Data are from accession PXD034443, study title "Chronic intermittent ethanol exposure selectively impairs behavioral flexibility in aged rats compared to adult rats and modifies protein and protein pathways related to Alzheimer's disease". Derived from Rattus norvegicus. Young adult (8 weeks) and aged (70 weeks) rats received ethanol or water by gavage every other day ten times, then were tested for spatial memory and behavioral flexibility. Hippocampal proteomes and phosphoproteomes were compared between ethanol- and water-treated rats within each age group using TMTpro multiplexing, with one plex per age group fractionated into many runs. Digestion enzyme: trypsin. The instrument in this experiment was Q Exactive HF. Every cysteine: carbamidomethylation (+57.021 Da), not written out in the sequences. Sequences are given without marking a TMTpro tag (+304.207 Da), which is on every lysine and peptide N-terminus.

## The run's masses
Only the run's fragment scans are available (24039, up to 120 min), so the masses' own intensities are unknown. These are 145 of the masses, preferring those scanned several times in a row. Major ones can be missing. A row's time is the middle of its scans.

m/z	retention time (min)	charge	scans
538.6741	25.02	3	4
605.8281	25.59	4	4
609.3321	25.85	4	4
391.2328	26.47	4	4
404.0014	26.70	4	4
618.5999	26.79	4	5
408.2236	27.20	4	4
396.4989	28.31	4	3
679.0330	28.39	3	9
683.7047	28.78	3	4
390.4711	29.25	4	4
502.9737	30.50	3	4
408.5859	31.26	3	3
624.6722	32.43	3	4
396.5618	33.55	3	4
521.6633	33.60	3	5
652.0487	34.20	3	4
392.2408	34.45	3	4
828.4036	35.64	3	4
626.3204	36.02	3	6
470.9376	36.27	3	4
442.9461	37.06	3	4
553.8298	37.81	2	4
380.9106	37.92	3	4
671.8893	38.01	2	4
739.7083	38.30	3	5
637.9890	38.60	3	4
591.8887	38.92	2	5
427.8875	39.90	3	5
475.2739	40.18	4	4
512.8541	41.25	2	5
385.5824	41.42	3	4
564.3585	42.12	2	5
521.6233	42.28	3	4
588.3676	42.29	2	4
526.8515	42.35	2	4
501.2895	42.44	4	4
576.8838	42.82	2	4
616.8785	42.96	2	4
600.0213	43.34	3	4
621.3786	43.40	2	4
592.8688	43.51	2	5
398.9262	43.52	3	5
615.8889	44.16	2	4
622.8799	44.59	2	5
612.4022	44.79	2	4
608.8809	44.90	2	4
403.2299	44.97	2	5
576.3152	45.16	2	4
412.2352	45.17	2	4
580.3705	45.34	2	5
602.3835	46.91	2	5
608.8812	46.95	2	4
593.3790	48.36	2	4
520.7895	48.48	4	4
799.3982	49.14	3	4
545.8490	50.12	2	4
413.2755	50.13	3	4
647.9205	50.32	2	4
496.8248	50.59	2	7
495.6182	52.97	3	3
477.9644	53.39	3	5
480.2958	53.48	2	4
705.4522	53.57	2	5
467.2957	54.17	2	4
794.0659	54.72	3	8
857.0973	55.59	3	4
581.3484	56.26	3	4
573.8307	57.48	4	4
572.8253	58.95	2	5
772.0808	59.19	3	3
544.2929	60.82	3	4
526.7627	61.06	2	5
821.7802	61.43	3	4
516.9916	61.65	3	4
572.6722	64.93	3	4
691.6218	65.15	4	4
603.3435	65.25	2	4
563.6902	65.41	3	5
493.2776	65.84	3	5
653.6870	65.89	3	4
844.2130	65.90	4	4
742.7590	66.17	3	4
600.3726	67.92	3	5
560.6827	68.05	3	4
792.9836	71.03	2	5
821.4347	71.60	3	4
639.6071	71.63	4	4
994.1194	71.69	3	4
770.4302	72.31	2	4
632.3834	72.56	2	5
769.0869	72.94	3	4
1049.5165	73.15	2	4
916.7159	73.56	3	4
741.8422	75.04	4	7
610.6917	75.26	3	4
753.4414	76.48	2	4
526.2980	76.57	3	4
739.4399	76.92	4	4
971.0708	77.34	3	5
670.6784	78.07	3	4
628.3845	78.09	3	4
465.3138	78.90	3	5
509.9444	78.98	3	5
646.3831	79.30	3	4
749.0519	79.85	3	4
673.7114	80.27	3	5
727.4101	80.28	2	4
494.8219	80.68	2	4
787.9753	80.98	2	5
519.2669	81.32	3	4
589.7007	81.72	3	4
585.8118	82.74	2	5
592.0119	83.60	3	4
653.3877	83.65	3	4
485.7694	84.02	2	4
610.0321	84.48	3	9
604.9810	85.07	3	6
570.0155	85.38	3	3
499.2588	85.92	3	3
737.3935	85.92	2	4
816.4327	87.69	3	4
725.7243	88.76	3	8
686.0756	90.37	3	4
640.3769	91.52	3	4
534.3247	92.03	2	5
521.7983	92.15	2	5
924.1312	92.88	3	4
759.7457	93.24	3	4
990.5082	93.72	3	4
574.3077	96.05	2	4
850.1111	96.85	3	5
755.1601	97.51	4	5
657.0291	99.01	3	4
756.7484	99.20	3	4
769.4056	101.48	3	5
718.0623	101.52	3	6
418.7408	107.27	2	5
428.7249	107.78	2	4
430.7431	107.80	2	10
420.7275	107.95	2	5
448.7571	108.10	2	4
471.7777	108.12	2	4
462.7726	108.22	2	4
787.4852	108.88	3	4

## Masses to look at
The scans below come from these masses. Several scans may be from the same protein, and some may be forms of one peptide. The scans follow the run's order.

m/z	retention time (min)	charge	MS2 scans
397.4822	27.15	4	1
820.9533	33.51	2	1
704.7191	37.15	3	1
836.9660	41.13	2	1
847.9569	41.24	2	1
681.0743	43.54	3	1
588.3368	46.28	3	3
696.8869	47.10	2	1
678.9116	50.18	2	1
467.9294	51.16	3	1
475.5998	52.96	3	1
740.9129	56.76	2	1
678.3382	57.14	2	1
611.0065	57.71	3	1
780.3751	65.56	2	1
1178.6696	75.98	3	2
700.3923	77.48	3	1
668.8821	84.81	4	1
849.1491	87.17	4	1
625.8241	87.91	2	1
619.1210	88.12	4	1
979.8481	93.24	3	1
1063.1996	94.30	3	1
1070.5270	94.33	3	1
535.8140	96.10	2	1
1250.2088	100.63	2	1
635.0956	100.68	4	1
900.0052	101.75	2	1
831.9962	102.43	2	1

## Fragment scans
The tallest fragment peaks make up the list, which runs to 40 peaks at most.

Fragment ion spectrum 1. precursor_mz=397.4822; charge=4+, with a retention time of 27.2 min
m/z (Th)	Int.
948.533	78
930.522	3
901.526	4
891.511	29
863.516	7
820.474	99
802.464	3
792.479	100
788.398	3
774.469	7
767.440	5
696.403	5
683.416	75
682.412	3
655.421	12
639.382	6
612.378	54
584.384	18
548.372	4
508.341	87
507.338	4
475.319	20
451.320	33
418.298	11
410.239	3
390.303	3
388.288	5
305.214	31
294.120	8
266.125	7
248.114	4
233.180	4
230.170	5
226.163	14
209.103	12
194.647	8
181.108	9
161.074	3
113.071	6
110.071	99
Peak labels:
792.479: a5
820.474: b5
110.071: Imm-H
508.341: y2
948.533: b7
683.416: b4
612.378: b3
451.320: y1
305.214: tag ion
891.511: b6
475.319: b2
584.384: a3
226.163: y1^2
655.421: a4
209.103: internal HA
418.298: b1
181.108: internal HA-CO
266.125: internal GHA
863.516: a6
639.382: y3
696.403: y4
767.440: y5
802.464: b5-H2O
390.303: a1
930.522: b7-H2O
Hits: {"LGHAHAGMGK": "high, 99%"}
From: Synapsin-3 (Syn3, O70441)

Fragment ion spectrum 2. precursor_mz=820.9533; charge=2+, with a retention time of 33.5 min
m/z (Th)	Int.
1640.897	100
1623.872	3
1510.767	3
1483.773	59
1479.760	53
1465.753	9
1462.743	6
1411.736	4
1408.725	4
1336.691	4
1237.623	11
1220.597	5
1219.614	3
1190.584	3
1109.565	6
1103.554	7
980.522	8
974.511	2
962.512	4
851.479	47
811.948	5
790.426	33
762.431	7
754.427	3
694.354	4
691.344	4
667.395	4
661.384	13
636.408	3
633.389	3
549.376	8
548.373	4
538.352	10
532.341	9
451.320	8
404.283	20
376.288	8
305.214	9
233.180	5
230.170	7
Peak labels:
1640.897: precursor
851.479: y5
790.426: b4
404.283: b1
661.384: b3
1237.623: y8
538.352: y2
305.214: tag ion
532.341: b2
980.522: y6
376.288: a1
451.320: y1
1103.554: b7
762.431: a4
1109.565: y7
1220.597: y8-NH3
811.948: precursor-H2O^2
962.512: y6-H2O
667.395: y3
1190.584: b8
633.389: a3
1219.614: y8-H2O
754.427: y4
974.511: b6
Hits: {"VQEEPSESK": "high, 99%"}
From: Ankyrin repeat and sterile alpha motif domain containing 1A (Anks1a, A0A8I6AJG9)

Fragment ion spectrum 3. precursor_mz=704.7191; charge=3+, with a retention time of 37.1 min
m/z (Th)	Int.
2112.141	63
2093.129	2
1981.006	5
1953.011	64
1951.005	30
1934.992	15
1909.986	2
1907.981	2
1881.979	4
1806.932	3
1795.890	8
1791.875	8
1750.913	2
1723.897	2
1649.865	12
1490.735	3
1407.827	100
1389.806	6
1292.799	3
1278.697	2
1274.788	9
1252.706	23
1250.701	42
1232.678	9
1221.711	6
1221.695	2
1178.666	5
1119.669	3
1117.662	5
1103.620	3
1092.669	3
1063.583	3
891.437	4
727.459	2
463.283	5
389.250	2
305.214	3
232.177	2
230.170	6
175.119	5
Peak labels:
2112.141: precursor
1649.865: y12
1221.711: y8
463.283: b2
175.119: y1
891.437: b6
1806.932: b12-H2O
1092.669: y7
305.214: tag ion
389.250: y3
1750.913: y13
1723.897: b11
Hits: {"GTPSEDEAKAETIR": "fairly high, 90%"}
From: Synapsin-3 (Syn3, O70441)

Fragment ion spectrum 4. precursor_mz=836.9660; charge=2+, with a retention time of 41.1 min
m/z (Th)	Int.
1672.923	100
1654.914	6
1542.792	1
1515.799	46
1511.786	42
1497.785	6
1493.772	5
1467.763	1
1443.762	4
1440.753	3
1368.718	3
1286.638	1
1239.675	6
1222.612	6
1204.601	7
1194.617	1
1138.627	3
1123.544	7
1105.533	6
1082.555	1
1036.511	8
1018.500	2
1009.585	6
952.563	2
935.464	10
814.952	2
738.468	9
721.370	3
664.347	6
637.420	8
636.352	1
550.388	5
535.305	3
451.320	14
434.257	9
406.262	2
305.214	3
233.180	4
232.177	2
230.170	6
Peak labels:
1672.923: precursor
451.320: y1
935.464: b6
738.468: y4
434.257: b1
637.420: y3
1036.511: b7
1123.544: b8
1204.601: b9-H2O
1009.585: y7
664.347: b3
1222.612: b9
1105.533: b8-H2O
1239.675: y9
550.388: y2
535.305: b2
305.214: tag ion
1138.627: y8
721.370: b4
406.262: a1
1018.500: b7-H2O
952.563: y6
1194.617: a9
636.352: a3
Hits: {"ETEGDVTSVK": "high, 99%"}
From: T-complex protein 1 subunit theta (Cct8, D4ACB8)

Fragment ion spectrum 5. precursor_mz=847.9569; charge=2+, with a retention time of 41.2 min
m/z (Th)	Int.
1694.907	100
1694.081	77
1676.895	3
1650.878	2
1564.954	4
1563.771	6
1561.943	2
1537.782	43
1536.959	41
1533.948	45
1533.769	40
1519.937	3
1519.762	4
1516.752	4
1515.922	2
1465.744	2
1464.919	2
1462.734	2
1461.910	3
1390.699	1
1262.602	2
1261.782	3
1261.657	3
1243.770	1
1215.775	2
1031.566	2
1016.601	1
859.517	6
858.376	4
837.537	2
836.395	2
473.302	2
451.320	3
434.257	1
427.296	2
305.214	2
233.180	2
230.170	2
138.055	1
Peak labels:
1694.907: precursor
858.376: b5
1261.657: y9
451.320: y1
1031.566: y7
837.537: y5
305.214: tag ion
434.257: b1
Hits: {"ETEGDVTSVK with a sodium ion in place of a proton (+21.982 Da) (unlocalised)": "low, 40%", "something else": "low, 60%"}
From: T-complex protein 1 subunit theta (Cct8, D4ACB8), if the peptide is right

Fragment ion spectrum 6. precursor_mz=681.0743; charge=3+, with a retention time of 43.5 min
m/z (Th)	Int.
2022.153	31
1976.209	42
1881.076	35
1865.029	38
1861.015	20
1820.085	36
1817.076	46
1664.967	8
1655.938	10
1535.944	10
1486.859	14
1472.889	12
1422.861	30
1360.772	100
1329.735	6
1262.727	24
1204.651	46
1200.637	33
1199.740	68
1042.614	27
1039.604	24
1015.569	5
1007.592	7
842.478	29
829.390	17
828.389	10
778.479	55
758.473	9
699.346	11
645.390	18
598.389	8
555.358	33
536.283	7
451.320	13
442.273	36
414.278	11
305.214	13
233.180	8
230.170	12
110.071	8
Peak labels:
1199.740: b5
778.479: y4-CH4SO
442.273: b1
555.358: b2
1422.861: y7-CH4SO
842.478: y4
645.390: internal PKD
1486.859: y7
451.320: y1
305.214: tag ion
414.278: a1
1535.944: y8-CH4SO
758.473: internal LPKD
598.389: y2
110.071: Imm-H
Hits: {"HLPKDPM(+15.99)FK": "high, 99%"}
From: Citrate synthase, mitochondrial (Cs, Q8VHF5)

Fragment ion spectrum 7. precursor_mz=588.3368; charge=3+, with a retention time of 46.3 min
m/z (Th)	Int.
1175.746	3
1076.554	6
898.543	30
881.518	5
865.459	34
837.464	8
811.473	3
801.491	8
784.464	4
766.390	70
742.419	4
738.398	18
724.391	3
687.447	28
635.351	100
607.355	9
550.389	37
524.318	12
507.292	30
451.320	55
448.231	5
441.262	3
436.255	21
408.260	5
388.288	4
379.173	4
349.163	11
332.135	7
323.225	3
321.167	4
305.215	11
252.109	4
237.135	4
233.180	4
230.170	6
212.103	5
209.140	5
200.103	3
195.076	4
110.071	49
Peak labels:
635.351: b3
766.390: b4
451.320: y1
110.071: Imm-H
550.389: y2
865.459: b5
507.292: b2
898.543: y5
687.447: y3
436.255: b1
738.398: a4
349.163: internal PNH
305.215: tag ion
607.355: a3
837.464: a5
801.491: y4
1076.554: b7
881.518: y5-NH3
209.140: internal HV-CO
212.103: internal PN
408.260: a1
448.231: internal VPNH
252.109: internal NH
237.135: internal HV
784.464: y4-NH3
200.103: internal AQ
441.262: y5-NH3^2
Hits: {"MAQMVPNHVK": "high, 99%"}
From: Epoxide hydrolase 1 (Ephx1, P07687)

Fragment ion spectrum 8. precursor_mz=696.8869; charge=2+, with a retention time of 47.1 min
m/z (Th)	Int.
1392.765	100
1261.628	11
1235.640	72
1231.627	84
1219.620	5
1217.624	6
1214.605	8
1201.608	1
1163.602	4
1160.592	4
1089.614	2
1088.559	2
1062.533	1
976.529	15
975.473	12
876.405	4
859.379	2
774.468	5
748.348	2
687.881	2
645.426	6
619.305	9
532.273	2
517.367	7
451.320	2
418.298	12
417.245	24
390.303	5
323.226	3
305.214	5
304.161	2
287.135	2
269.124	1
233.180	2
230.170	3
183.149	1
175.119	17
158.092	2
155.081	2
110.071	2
Peak labels:
1392.765: precursor
417.245: y3
175.119: y1
976.529: b6
418.298: b1
975.473: y8
619.305: y5
517.367: b2
645.426: b3
774.468: b4
390.303: a1
305.214: tag ion
876.405: y7
748.348: y6
1089.614: b7
687.881: precursor-H2O^2
287.135: y2-NH3
158.092: y1-NH3
304.161: y2
859.379: y7-NH3
532.273: y4
Hits: {"IVQESDLER": "high, 99%"}
From: Alpha-1,3/1,6-mannosyltransferase ALG2 (Alg2, A6KJG8)

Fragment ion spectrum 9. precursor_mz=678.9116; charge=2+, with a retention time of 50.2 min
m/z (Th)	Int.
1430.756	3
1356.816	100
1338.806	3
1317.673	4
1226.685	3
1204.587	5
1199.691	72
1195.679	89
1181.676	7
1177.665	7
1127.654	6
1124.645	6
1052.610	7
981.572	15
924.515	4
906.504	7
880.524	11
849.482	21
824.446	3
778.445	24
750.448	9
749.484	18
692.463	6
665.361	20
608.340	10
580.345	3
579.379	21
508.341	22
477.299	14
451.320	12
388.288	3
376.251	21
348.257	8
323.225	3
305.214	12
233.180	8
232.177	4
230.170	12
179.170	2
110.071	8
Peak labels:
1356.816: precursor
778.445: b5
508.341: y2
579.379: y3
849.482: b6
376.251: b1
665.361: b4
749.484: y5
981.572: y7
477.299: b2
305.214: tag ion
451.320: y1
880.524: y6
608.340: b3
750.448: a5
348.257: a1
906.504: b7
692.463: y4
580.345: a3
Hits: {"ATMGLAGK": "high, 99%"}
From: Alpha-1,3/1,6-mannosyltransferase ALG2 (Alg2, A6KJG8)

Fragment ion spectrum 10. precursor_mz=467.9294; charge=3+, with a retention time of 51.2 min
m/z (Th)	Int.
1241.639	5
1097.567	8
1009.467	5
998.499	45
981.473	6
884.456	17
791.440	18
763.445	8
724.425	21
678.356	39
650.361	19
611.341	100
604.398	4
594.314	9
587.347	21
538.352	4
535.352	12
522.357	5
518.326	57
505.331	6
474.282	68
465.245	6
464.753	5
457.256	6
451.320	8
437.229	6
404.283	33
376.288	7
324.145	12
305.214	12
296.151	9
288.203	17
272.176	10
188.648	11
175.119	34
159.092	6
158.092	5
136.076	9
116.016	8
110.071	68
Peak labels:
611.341: y4
474.282: y3
110.071: Imm-H
518.326: b2
998.499: y7
678.356: b3
175.119: y1
404.283: b1
724.425: y5
650.361: a3
791.440: b4
884.456: y6
288.203: y2
324.145: internal HW
305.214: tag ion
594.314: y4-NH3
296.151: internal HW-CO
763.445: a4
376.288: a1
159.092: Imm-W
457.256: y3-NH3
981.473: y7-NH3
437.229: internal LHW
464.753: b5^2
158.092: y1-NH3
Hits: {"VNCLHWIR": "high, 99%"}
From: Elongator complex protein 2 (Elp2, Q496Z0)

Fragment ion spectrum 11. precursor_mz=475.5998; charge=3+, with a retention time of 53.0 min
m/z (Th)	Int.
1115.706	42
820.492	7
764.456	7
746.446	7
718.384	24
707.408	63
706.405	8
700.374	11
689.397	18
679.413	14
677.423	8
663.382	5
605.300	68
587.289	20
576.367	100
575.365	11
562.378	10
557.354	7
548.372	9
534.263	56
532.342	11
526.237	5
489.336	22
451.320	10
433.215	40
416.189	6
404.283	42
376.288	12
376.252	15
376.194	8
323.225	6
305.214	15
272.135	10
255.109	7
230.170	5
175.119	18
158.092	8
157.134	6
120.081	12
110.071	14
Peak labels:
576.367: b3
605.300: y6
707.408: b4
534.263: y5
404.283: b1
433.215: y4
718.384: y7
587.289: y6-H2O
175.119: y1
689.397: b4-H2O
305.214: tag ion
679.413: a4
376.288: a1
700.374: y7-H2O
272.135: y2-NH3
548.372: a3
376.194: y3
158.092: y1-NH3
820.492: b5
416.189: y4-NH3
Hits: {"VATMLATGSNR": "high, 99%"}
From: Growth hormone-inducible transmembrane protein (Ghitm, Q5XIA8)

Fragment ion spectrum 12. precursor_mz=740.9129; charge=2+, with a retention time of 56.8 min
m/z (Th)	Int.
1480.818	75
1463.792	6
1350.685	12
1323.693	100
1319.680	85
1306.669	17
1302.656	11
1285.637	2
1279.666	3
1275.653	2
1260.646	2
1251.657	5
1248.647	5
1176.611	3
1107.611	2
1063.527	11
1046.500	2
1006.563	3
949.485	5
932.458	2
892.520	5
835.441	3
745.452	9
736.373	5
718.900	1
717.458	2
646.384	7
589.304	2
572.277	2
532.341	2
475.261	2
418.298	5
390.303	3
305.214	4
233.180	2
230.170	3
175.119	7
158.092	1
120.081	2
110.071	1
Peak labels:
1480.818: precursor
1063.527: y9
745.452: b4
175.119: y1
646.384: b3
418.298: b1
892.520: b5
949.485: y8
736.373: y6
305.214: tag ion
390.303: a1
835.441: y7
1006.563: b6
120.081: Imm-F
1107.611: b7
717.458: a4
532.341: b2
1046.500: y9-NH3
589.304: y5
572.277: y5-NH3
932.458: y8-NH3
475.261: y4
158.092: y1-NH3
Hits: {"LNNVFNTQAR": "high, 99%"}
From: Sphingomyelin phosphodiesterase 3 (Smpd3, O35049)

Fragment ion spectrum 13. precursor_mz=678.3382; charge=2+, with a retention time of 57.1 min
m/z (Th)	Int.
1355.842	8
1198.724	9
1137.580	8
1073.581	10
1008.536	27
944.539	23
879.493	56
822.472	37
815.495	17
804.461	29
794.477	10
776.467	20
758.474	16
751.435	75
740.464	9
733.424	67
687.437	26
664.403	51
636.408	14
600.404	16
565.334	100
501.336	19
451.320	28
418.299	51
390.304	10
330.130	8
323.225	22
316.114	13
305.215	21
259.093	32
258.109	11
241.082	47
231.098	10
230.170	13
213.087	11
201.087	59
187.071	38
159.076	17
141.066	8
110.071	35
Peak labels:
565.334: b2
751.435: b4
733.424: b4-H2O
201.087: y2-H2O
879.493: b6
418.299: b1
664.403: b3
241.082: internal EE-H2O
187.071: internal GE
822.472: b5
259.093: internal EE
804.461: b5-H2O
1008.536: b7
687.437: b4-CH4SO
944.539: b7-CH4SO
305.215: tag ion
501.336: b2-CH4SO
815.495: b6-CH4SO
159.076: internal SA
758.474: b5-CH4SO
600.404: b3-CH4SO
636.408: a3
316.114: internal GEE
258.109: internal AGE
1073.581: b8-CH4SO
390.304: a1
231.098: internal EE-CO
794.477: a5
330.130: y3-H2O
141.066: internal SA-H2O
1137.580: b8
Hits: {"LM(+15.99)VSAGEEEA": "high, 99%"}
From: Sphingomyelin phosphodiesterase 3 (Smpd3, O35049)

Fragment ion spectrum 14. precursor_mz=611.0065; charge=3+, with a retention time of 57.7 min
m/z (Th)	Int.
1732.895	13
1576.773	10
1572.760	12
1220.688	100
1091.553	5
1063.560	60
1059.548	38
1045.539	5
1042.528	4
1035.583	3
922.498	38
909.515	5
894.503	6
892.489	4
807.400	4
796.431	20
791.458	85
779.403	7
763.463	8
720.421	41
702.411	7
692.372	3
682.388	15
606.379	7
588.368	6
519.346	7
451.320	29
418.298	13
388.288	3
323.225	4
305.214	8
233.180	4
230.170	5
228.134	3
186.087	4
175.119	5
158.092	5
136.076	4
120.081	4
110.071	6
Peak labels:
791.458: b5
720.421: b4
922.498: b6
451.320: y1
796.431: y4
682.388: y3
418.298: b1
305.214: tag ion
763.463: a5
519.346: b2
779.403: y4-NH3
702.411: b4-H2O
606.379: b3
588.368: b3-H2O
894.503: a6
158.092: internal NA-CO
909.515: y5
186.087: internal NA
892.489: y5-NH3
228.134: internal IN
1035.583: b7
Hits: {"ITSNAMINACK": "high, 99%"}
From: Oxysterol-binding protein (Osbp2, D3ZHG4)

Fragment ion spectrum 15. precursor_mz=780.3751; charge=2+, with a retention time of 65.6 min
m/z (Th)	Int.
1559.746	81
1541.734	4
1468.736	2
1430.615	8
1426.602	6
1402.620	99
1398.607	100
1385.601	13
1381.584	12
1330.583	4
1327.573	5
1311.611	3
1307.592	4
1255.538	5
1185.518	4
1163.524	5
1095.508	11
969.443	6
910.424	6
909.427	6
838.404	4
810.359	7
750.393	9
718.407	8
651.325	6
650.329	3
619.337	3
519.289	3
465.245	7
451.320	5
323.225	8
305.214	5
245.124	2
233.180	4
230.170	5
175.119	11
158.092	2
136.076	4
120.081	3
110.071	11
Peak labels:
1559.746: precursor
175.119: y1
1095.508: y9
750.393: b3
810.359: y7
465.245: b1
910.424: b4
651.325: b2
909.427: y8
305.214: tag ion
1185.518: b7
650.329: y6
519.289: y5
245.124: y2-NH3
158.092: y1-NH3
Hits: {"CWVCMGSLSR": "high, 99%"}
From: E3 ubiquitin-protein ligase RNF14 (Rnf14, A6J3G1)

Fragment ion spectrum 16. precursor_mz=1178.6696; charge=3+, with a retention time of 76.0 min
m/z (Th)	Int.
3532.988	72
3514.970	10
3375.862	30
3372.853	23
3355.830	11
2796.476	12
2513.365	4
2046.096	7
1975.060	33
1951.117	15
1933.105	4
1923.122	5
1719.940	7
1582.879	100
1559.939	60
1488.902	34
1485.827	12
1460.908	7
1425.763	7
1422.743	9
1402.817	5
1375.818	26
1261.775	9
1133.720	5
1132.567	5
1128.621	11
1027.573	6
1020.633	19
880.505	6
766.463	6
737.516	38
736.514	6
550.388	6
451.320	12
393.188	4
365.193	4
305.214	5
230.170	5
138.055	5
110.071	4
Peak labels:
1582.879: y11
1559.939: b9
737.516: b1
1488.902: b8
1975.060: y15
1375.818: b7
1020.633: b4
451.320: y1
1485.827: y10
1128.621: y7
1261.775: b6
1719.940: y12
1460.908: a8
2046.096: y16
550.388: y2
1027.573: y6
766.463: y4
880.505: y5
305.214: tag ion
1133.720: b5
110.071: Imm-H
393.188: internal PGTH
Hits: {"KPADLQNLAPGTHPPFITFNSEVK": "high, 99%"}
From: Chloride intracellular channel protein (Clic4, G3V8C4)

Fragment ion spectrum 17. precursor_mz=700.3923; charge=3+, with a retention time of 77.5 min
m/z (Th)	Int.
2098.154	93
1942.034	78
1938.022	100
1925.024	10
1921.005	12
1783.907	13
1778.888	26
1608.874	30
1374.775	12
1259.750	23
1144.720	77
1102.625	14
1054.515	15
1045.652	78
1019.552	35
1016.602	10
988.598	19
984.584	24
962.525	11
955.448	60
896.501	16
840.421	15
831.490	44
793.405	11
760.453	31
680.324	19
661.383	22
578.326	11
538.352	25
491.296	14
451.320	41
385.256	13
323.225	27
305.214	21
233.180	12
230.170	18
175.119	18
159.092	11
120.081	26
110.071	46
Peak labels:
1045.652: y6
1144.720: y7
955.448: b5
1608.874: y11
120.081: Imm-F
1259.750: y8
305.214: tag ion
175.119: y1
1054.515: b6
840.421: b4
491.296: b1
385.256: y3
1374.775: y9
159.092: Imm-W
578.326: b2
Hits: {"WSFDDVPMKPLR": "high, 99%"}
From: BRCA2 and CDKN1A interacting protein (Bccip, D3ZB65)

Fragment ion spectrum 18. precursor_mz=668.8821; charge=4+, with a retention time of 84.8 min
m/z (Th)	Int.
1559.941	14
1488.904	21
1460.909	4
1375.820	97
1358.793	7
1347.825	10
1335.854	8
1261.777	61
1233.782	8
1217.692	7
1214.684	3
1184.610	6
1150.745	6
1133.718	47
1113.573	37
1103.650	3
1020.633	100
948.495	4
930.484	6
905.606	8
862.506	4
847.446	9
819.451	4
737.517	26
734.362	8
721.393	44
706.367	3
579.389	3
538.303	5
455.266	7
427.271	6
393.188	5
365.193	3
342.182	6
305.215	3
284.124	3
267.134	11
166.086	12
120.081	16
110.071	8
Relative to scan 16, this peptide measures about 861.49 Da lighter. The peaks in common include that scan's b1, b4, b5, b6, b7, b8 and b9. Moved by the same mass: that scan's y6 to 166.086 (y1 here), y7 to 267.134 (y2 here), y11 to 721.393 (y6 here), y15 to 1113.573 (y10 here), y16 to 1184.610 (y11 here).
Peak labels:
1020.633: b4
1375.820: b7
1261.777: b6
1133.718: b5
721.393: y6
1113.573: y10
737.517: b1
1488.904: b8
120.081: Imm-F
1559.941: b9
166.086: y1
267.134: y2
1347.825: a7
1233.782: a6
905.606: b3
110.071: Imm-H
1358.793: b7-NH3
455.266: internal PPFI
342.182: internal PPF
1184.610: y11
393.188: internal PGTH
1460.909: a8
284.124: internal PAD
706.367: y13^2
305.215: tag ion
Hits: {"KPADLQNLAPGTHPPFITF": "high, 99%"}
From: Chloride intracellular channel protein (Clic4, G3V8C4)

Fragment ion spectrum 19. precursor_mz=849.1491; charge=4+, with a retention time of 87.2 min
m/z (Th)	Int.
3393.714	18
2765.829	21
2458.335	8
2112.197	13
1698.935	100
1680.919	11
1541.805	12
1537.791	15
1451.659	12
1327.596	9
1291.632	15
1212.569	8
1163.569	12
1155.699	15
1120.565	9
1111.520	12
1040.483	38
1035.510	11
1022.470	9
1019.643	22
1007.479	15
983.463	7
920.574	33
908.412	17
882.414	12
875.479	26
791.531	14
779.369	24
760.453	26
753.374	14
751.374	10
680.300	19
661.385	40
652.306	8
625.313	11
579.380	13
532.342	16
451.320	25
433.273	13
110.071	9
Peak labels:
661.385: b3
1040.483: y9
760.453: b4
875.479: b5
532.342: b2
1291.632: b8
753.374: y6
433.273: b1
882.414: y7
1451.659: b9
1111.520: y10
1163.569: b7
625.313: y5
1035.510: b6
1327.596: y12
1022.470: y9-H2O
1212.569: y11
983.463: y8
Hits: {"QVEVDCQQCM(+15.99)LEILDTAGTEQFTAMR": "high, 99%"}
From: Ras-related protein Rap-1A (Rap1a, P62836)

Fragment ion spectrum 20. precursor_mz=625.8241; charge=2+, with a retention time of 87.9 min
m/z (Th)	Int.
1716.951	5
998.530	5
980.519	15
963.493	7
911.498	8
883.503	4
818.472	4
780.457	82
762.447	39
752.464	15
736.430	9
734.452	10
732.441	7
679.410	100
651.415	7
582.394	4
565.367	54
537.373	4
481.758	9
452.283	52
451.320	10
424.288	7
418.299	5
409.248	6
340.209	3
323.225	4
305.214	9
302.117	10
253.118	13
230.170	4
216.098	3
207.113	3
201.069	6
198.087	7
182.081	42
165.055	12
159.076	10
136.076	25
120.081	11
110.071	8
Peak labels:
679.410: b3
780.457: b4
565.367: b2
452.283: b1
182.081: y1
762.447: b4-H2O
136.076: Imm-Y
980.519: b6-H2O
752.464: a4
253.118: y2
120.081: Imm-F
159.076: internal SA
305.214: tag ion
911.498: b5
424.288: a1
198.087: internal NT-H2O
651.415: a3
998.530: b6
883.503: a5
537.373: a2
216.098: internal NT
Hits: {"FLNTMSAY": "high, 99%"}
From: Lysophosphatidic acid phosphatase type 6 (Acp6, F6Q1U6)

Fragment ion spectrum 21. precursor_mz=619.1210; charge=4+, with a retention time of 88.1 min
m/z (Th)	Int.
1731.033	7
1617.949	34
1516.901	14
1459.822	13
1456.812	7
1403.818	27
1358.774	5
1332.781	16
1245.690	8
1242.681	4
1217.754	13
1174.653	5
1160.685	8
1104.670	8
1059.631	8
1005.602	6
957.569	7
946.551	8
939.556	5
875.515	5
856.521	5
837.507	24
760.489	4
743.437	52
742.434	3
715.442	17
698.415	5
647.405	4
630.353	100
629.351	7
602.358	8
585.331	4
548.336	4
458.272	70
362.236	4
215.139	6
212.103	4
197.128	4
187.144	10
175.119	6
Peak labels:
630.353: b4
458.272: y4
743.437: b5
1617.949: y12
1403.818: y10
715.442: a5
1332.781: y9
1516.901: y11
1217.754: y8
187.144: internal IT-CO
1104.670: y7
602.358: a4
957.569: b7
1731.033: y13
215.139: internal IT
1005.602: y6
175.119: y1
939.556: b7-H2O
856.521: b6
362.236: b1
197.128: internal PV
760.489: internal DIVK
647.405: internal VKD
548.336: internal KD
212.103: internal PN
Hits: {"GGPNIITLADIVKDPVSR": "high, 99%"}
From: Casein kinase II subunit alpha (Csnk2a1, P19139)

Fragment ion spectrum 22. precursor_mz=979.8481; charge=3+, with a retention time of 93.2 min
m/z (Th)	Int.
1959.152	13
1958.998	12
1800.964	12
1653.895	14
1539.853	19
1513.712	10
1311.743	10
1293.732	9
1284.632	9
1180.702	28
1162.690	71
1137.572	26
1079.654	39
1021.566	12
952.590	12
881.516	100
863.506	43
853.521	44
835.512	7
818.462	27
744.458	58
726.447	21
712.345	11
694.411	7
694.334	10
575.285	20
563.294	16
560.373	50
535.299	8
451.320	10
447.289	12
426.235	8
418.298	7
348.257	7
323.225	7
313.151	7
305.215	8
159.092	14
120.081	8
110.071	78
Peak labels:
881.516: b6
110.071: Imm-H
1162.690: b9-H2O
744.458: b5
560.373: b3
853.521: a6
863.506: b6-H2O
1079.654: b8
1180.702: b9
1137.572: y10
726.447: b5-H2O
575.285: y5
1539.853: b12
563.294: internal PTNLH
1653.895: b13
1800.964: b14
447.289: b2
712.345: y6
694.334: y6-H2O
1513.712: y13
1311.743: b10
1293.732: b10-H2O
1284.632: y11
426.235: internal PTNL
305.215: tag ion
120.081: Imm-F
348.257: a1
313.151: internal PTN
Hits: {"AALPSHVVTMLDNFPTNLHPMSQL": "high, 99%"}
From: Citrate synthase, mitochondrial (Cs, Q8VHF5)

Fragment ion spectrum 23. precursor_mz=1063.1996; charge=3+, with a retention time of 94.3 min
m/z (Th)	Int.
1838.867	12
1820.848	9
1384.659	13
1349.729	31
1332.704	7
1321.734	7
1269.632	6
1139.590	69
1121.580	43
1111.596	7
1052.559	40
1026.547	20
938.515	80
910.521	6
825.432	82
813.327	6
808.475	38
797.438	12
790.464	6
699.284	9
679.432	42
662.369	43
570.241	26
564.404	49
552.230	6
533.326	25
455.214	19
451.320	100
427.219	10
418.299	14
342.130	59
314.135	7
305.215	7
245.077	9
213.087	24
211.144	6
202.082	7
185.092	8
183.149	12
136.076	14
Peak labels:
451.320: y1
825.432: b4
938.515: b5
1139.590: b7
342.130: internal PDE
564.404: y2
1121.580: b7-H2O
662.369: b3
679.432: y3
1052.559: b6
808.475: y4
1349.729: b9
570.241: internal PDEID
533.326: b2
213.087: internal PD
1026.547: y6
455.214: internal LPDE
136.076: Imm-Y
418.299: b1
1384.659: y9
183.149: internal PL-CO
797.438: a4
1838.867: y13
699.284: internal PDEIDE
1820.848: y13-H2O
245.077: internal DE
185.092: internal SP
1332.704: b9-NH3
1111.596: a7
202.082: internal NS
305.215: tag ion
1321.734: a9
1269.632: y8
790.464: y4-H2O
910.521: a5
211.144: internal PL
Hits: {"LDEYLNSPLPDEIDENSMEDIK": "high, 99%"}
From: Chloride intracellular channel protein (Clic4, G3V8C4)

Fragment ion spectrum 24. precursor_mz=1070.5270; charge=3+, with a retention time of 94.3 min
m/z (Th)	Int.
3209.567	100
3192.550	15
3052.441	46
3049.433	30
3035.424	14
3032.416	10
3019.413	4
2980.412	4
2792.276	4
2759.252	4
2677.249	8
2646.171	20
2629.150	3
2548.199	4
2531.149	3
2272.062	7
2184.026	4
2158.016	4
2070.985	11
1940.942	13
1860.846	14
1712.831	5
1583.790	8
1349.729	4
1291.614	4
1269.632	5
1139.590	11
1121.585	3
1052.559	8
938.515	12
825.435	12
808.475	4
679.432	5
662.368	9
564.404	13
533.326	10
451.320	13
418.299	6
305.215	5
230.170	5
Compared with scan 23, this peptide measures about 21.98 Da heavier. Shared peaks include that scan's b6, b7, b9, y1, y2, y3, y4 and y8. Moved by the same mass: scan 23's y13 to 1860.846.
Peak labels:
3209.567: precursor
2646.171: b20
1860.846: y13
564.404: y2
451.320: y1
1940.942: b14
825.435: b4
938.515: b5
1139.590: b7
2070.985: y15
533.326: b2
662.368: b3
1052.559: b6
2677.249: y20
2272.062: y17
418.299: b1
679.432: y3
1712.831: b12
1269.632: y8
305.215: tag ion
2184.026: b16
2548.199: y19
2759.252: b21
2792.276: y21
808.475: y4
1349.729: b9
2158.016: y16
1121.585: b7-H2O
2629.150: b20-NH3
2531.149: b19
Hits: {"LDEYLNSPLPDEIDENSMEDIK with a sodium ion in place of a proton (+21.982 Da) (unlocalised)": "fairly high, 90%"}
From: Chloride intracellular channel protein (Clic4, G3V8C4)

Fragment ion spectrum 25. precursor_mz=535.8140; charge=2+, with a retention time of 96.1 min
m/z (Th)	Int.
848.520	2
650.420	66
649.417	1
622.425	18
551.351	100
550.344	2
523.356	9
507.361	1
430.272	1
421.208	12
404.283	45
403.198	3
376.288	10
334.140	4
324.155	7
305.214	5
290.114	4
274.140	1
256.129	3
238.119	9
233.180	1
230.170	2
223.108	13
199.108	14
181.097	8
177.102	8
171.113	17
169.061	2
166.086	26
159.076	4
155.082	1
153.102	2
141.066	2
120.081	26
Peak labels:
551.351: b2
650.420: b3
404.283: b1
166.086: y1
120.081: Imm-F
622.425: a3
171.113: internal PT-CO
199.108: internal PT
223.108: y2
421.208: y4
376.288: a1
238.119: internal PTG-H2O
523.356: a2
181.097: internal PT-H2O
324.155: y3
305.214: tag ion
159.076: internal TG
256.129: internal PTG
403.198: y4-H2O
848.520: b5
141.066: internal TG-H2O
Hits: {"VFVPTGF": "high, 99%"}
From: Epoxide hydrolase 1 (Ephx1, P07687)

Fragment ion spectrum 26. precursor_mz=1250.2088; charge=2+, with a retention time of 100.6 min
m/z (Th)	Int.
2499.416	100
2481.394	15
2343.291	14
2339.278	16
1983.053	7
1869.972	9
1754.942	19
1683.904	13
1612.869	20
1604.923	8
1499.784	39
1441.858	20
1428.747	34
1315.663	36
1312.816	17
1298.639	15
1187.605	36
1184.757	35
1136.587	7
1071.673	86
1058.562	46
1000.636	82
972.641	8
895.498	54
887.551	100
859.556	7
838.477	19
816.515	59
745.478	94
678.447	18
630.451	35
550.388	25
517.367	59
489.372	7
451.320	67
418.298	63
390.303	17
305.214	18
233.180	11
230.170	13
Peak labels:
2499.416: precursor
887.551: b6
745.478: b4
1071.673: b8
1000.636: b7
451.320: y1
418.298: b1
816.515: b5
517.367: b2
895.498: y5
1058.562: y6
1499.784: y10
1315.663: y8
1187.605: y7
1184.757: b9
630.451: b3
1428.747: y9
550.388: y2
1441.858: b11
1612.869: y11
838.477: y4
1754.942: y13
305.214: tag ion
678.447: y3
1312.816: b10
390.303: a1
1298.639: y8-NH3
1683.904: y12
1869.972: y14
1604.923: b12
972.641: a7
1983.053: y15
859.556: a6
489.372: a2
Hits: {"LVLDAALALQEYGCQVK": "high, 99%"}
From: Alpha-1,3/1,6-mannosyltransferase ALG2 (Alg2, A6KJG8)

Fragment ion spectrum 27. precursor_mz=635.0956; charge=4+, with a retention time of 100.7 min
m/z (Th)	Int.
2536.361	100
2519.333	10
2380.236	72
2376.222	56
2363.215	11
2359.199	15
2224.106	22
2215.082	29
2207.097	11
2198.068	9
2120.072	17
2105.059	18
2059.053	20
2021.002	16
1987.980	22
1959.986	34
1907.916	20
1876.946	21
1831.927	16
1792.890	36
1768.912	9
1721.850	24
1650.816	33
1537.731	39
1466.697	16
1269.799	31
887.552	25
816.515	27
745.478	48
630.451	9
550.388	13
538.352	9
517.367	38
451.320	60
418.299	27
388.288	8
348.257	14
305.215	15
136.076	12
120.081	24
Relative to scan 26, the neutral mass is about 37.95 Da heavier. Shared peaks include that scan's b1, b2, b3, b4, b5, b6, y1 and y2. Moved by the same mass: that scan's y9 to 1466.697, y10 to 1537.731, y11 to 1650.816, y12 to 1721.850, y13 to 1792.890.
Peak labels:
451.320: y1
745.478: b4
1537.731: y10
517.367: b2
1792.890: y13
1959.986: a15
1650.816: y11
418.299: b1
816.515: b5
887.552: b6
1721.850: y12
1987.980: b15
1907.916: y14
2120.072: y16
2021.002: y15
1466.697: y9
305.215: tag ion
550.388: y2
136.076: Imm-Y
630.451: b3
Hits: {"LVLDAALALQEYGCQVK with a calcium ion in place of two protons (+37.947 Da) (unlocalised)": "fairly high, 90%"}
From: Alpha-1,3/1,6-mannosyltransferase ALG2 (Alg2, A6KJG8)

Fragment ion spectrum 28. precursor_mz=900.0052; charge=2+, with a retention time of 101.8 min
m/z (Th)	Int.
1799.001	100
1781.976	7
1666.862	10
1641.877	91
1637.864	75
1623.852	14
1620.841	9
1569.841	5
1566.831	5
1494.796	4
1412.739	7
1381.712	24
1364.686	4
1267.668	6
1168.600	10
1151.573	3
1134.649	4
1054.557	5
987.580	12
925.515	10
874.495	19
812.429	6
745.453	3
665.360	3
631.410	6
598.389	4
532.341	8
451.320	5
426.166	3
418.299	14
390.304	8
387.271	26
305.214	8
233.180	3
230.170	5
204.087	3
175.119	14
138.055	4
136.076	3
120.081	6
Peak labels:
1799.001: precursor
387.271: y3
1381.712: y11
874.495: b5
418.299: b1
175.119: y1
987.580: b6
925.515: y7
1168.600: y9
390.304: a1
305.214: tag ion
532.341: b2
1412.739: b9
812.429: y6
1267.668: y10
631.410: b3
120.081: Imm-F
1054.557: y8
1364.686: y11-NH3
1134.649: b7
745.453: b4
426.166: internal FYD
136.076: Imm-Y
665.360: y5
1151.573: y9-NH3
Hits: {"INVNEIFYDLVR": "high, 99%"}
From: Ras-related protein Rap-1A (Rap1a, P62836) (or a close relative)

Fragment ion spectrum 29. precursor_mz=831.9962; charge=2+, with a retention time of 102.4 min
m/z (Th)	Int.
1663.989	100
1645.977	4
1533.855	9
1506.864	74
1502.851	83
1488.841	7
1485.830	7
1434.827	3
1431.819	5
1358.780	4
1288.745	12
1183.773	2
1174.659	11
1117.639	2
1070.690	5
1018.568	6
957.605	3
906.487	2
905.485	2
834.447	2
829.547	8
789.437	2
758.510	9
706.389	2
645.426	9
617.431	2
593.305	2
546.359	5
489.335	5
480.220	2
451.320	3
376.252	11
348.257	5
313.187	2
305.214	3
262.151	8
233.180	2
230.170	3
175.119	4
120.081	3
Peak labels:
376.252: b1
1174.659: y10
645.426: b4
758.510: b5
829.547: b6
262.151: y2
1018.568: y8
348.257: a1
1070.690: b8
546.359: b3
489.335: b2
175.119: y1
957.605: b7
305.214: tag ion
1183.773: b9
1117.639: y9
480.220: y3
905.485: y7
834.447: y6
313.187: internal LAQ
617.431: a4
593.305: y4
706.389: y5
Hits: {"ALGVLAQLIW(+31.99)SR": "fairly high, 90%"}
From: Citrate synthase, mitochondrial (Cs, Q8VHF5)

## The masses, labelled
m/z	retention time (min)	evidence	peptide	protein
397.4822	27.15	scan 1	LGHAHAGMGK	Syn3
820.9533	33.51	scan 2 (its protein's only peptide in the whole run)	VQEEPSESK	Anks1a (rests on one peptide)
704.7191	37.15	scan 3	GTPSEDEAKAETIR	Syn3
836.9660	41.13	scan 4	ETEGDVTSVK	Cct8
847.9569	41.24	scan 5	ETEGDVTSVK and a sodium ion in place of a proton (+21.982 Da), position not fixed by the fragments (only a guess)	Cct8, if the peptide is right
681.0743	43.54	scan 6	HLPKDPM(+15.99)FK	Cs
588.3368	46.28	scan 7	MAQMVPNHVK	Ephx1
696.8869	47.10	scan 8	IVQESDLER	Alg2
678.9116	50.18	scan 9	ATMGLAGK	Alg2
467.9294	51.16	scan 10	VNCLHWIR	Elp2
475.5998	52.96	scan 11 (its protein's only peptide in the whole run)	VATMLATGSNR	Ghitm (rests on one peptide)
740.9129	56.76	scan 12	LNNVFNTQAR	Smpd3
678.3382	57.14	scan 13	LM(+15.99)VSAGEEEA	Smpd3
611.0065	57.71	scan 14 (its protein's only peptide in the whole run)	ITSNAMINACK	Osbp2 (rests on one peptide)
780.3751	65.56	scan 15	CWVCMGSLSR	Rnf14
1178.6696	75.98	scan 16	KPADLQNLAPGTHPPFITFNSEVK	Clic4
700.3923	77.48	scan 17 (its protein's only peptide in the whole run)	WSFDDVPMKPLR	Bccip (rests on one peptide)
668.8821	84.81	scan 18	KPADLQNLAPGTHPPFITF	Clic4
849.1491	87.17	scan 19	QVEVDCQQCM(+15.99)LEILDTAGTEQFTAMR	Rap1a
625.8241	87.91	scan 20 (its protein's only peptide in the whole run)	FLNTMSAY	Acp6 (rests on one peptide)
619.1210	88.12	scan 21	GGPNIITLADIVKDPVSR	Csnk2a1
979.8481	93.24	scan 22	AALPSHVVTMLDNFPTNLHPMSQL	Cs
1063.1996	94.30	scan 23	LDEYLNSPLPDEIDENSMEDIK	Clic4
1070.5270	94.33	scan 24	LDEYLNSPLPDEIDENSMEDIK with a sodium ion in place of a proton (+21.982 Da); the site is not settled	Clic4
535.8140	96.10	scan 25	VFVPTGF	Ephx1
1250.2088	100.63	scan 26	LVLDAALALQEYGCQVK	Alg2
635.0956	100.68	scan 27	LVLDAALALQEYGCQVK and a calcium ion in place of two protons (+37.947 Da), position not fixed by the fragments	Alg2
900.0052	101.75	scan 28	INVNEIFYDLVR	Rap1a (or a close relative)
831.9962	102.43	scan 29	ALGVLAQLIW(+31.99)SR	Cs

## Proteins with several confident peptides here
- Scans 1 and 3: 2 peptides of Synapsin-3 (Syn3, O70441). These scans cover residues 248-257 and 554-567 of its 579 residues.
- Scans 6, 22 and 29: 3 peptides of Citrate synthase, mitochondrial (Cs, Q8VHF5). These scans cover residues 145-168, 367-375 and 429-440 of its 466 residues.
- Scans 7 and 25: 2 peptides of Epoxide hydrolase 1 (Ephx1, P07687). These scans cover residues 235-244 and 392-398 of its 455 residues.
- Scans 8, 9, 26 and 27: 3 peptides of Alpha-1,3/1,6-mannosyltransferase ALG2 (Alg2, A6KJG8). These scans cover residues 32-48, 287-295 and 384-391 of its 415 residues.
- Scans 12 and 13: 2 peptides of Sphingomyelin phosphodiesterase 3 (Smpd3, O35049). These scans cover residues 141-150 and 646-655 of its 655 residues.
- Scans 16, 18, 23 and 24: 3 peptides of Chloride intracellular channel protein (Clic4, G3V8C4). These scans cover residues 62-85 and 151-172 of its 253 residues.
- Scans 19 and 28: 2 peptides of Ras-related protein Rap-1A (Rap1a, P62836). These scans cover residues 43-68 and 152-163 of its 184 residues. 1 of the peptides could also come from a close relative.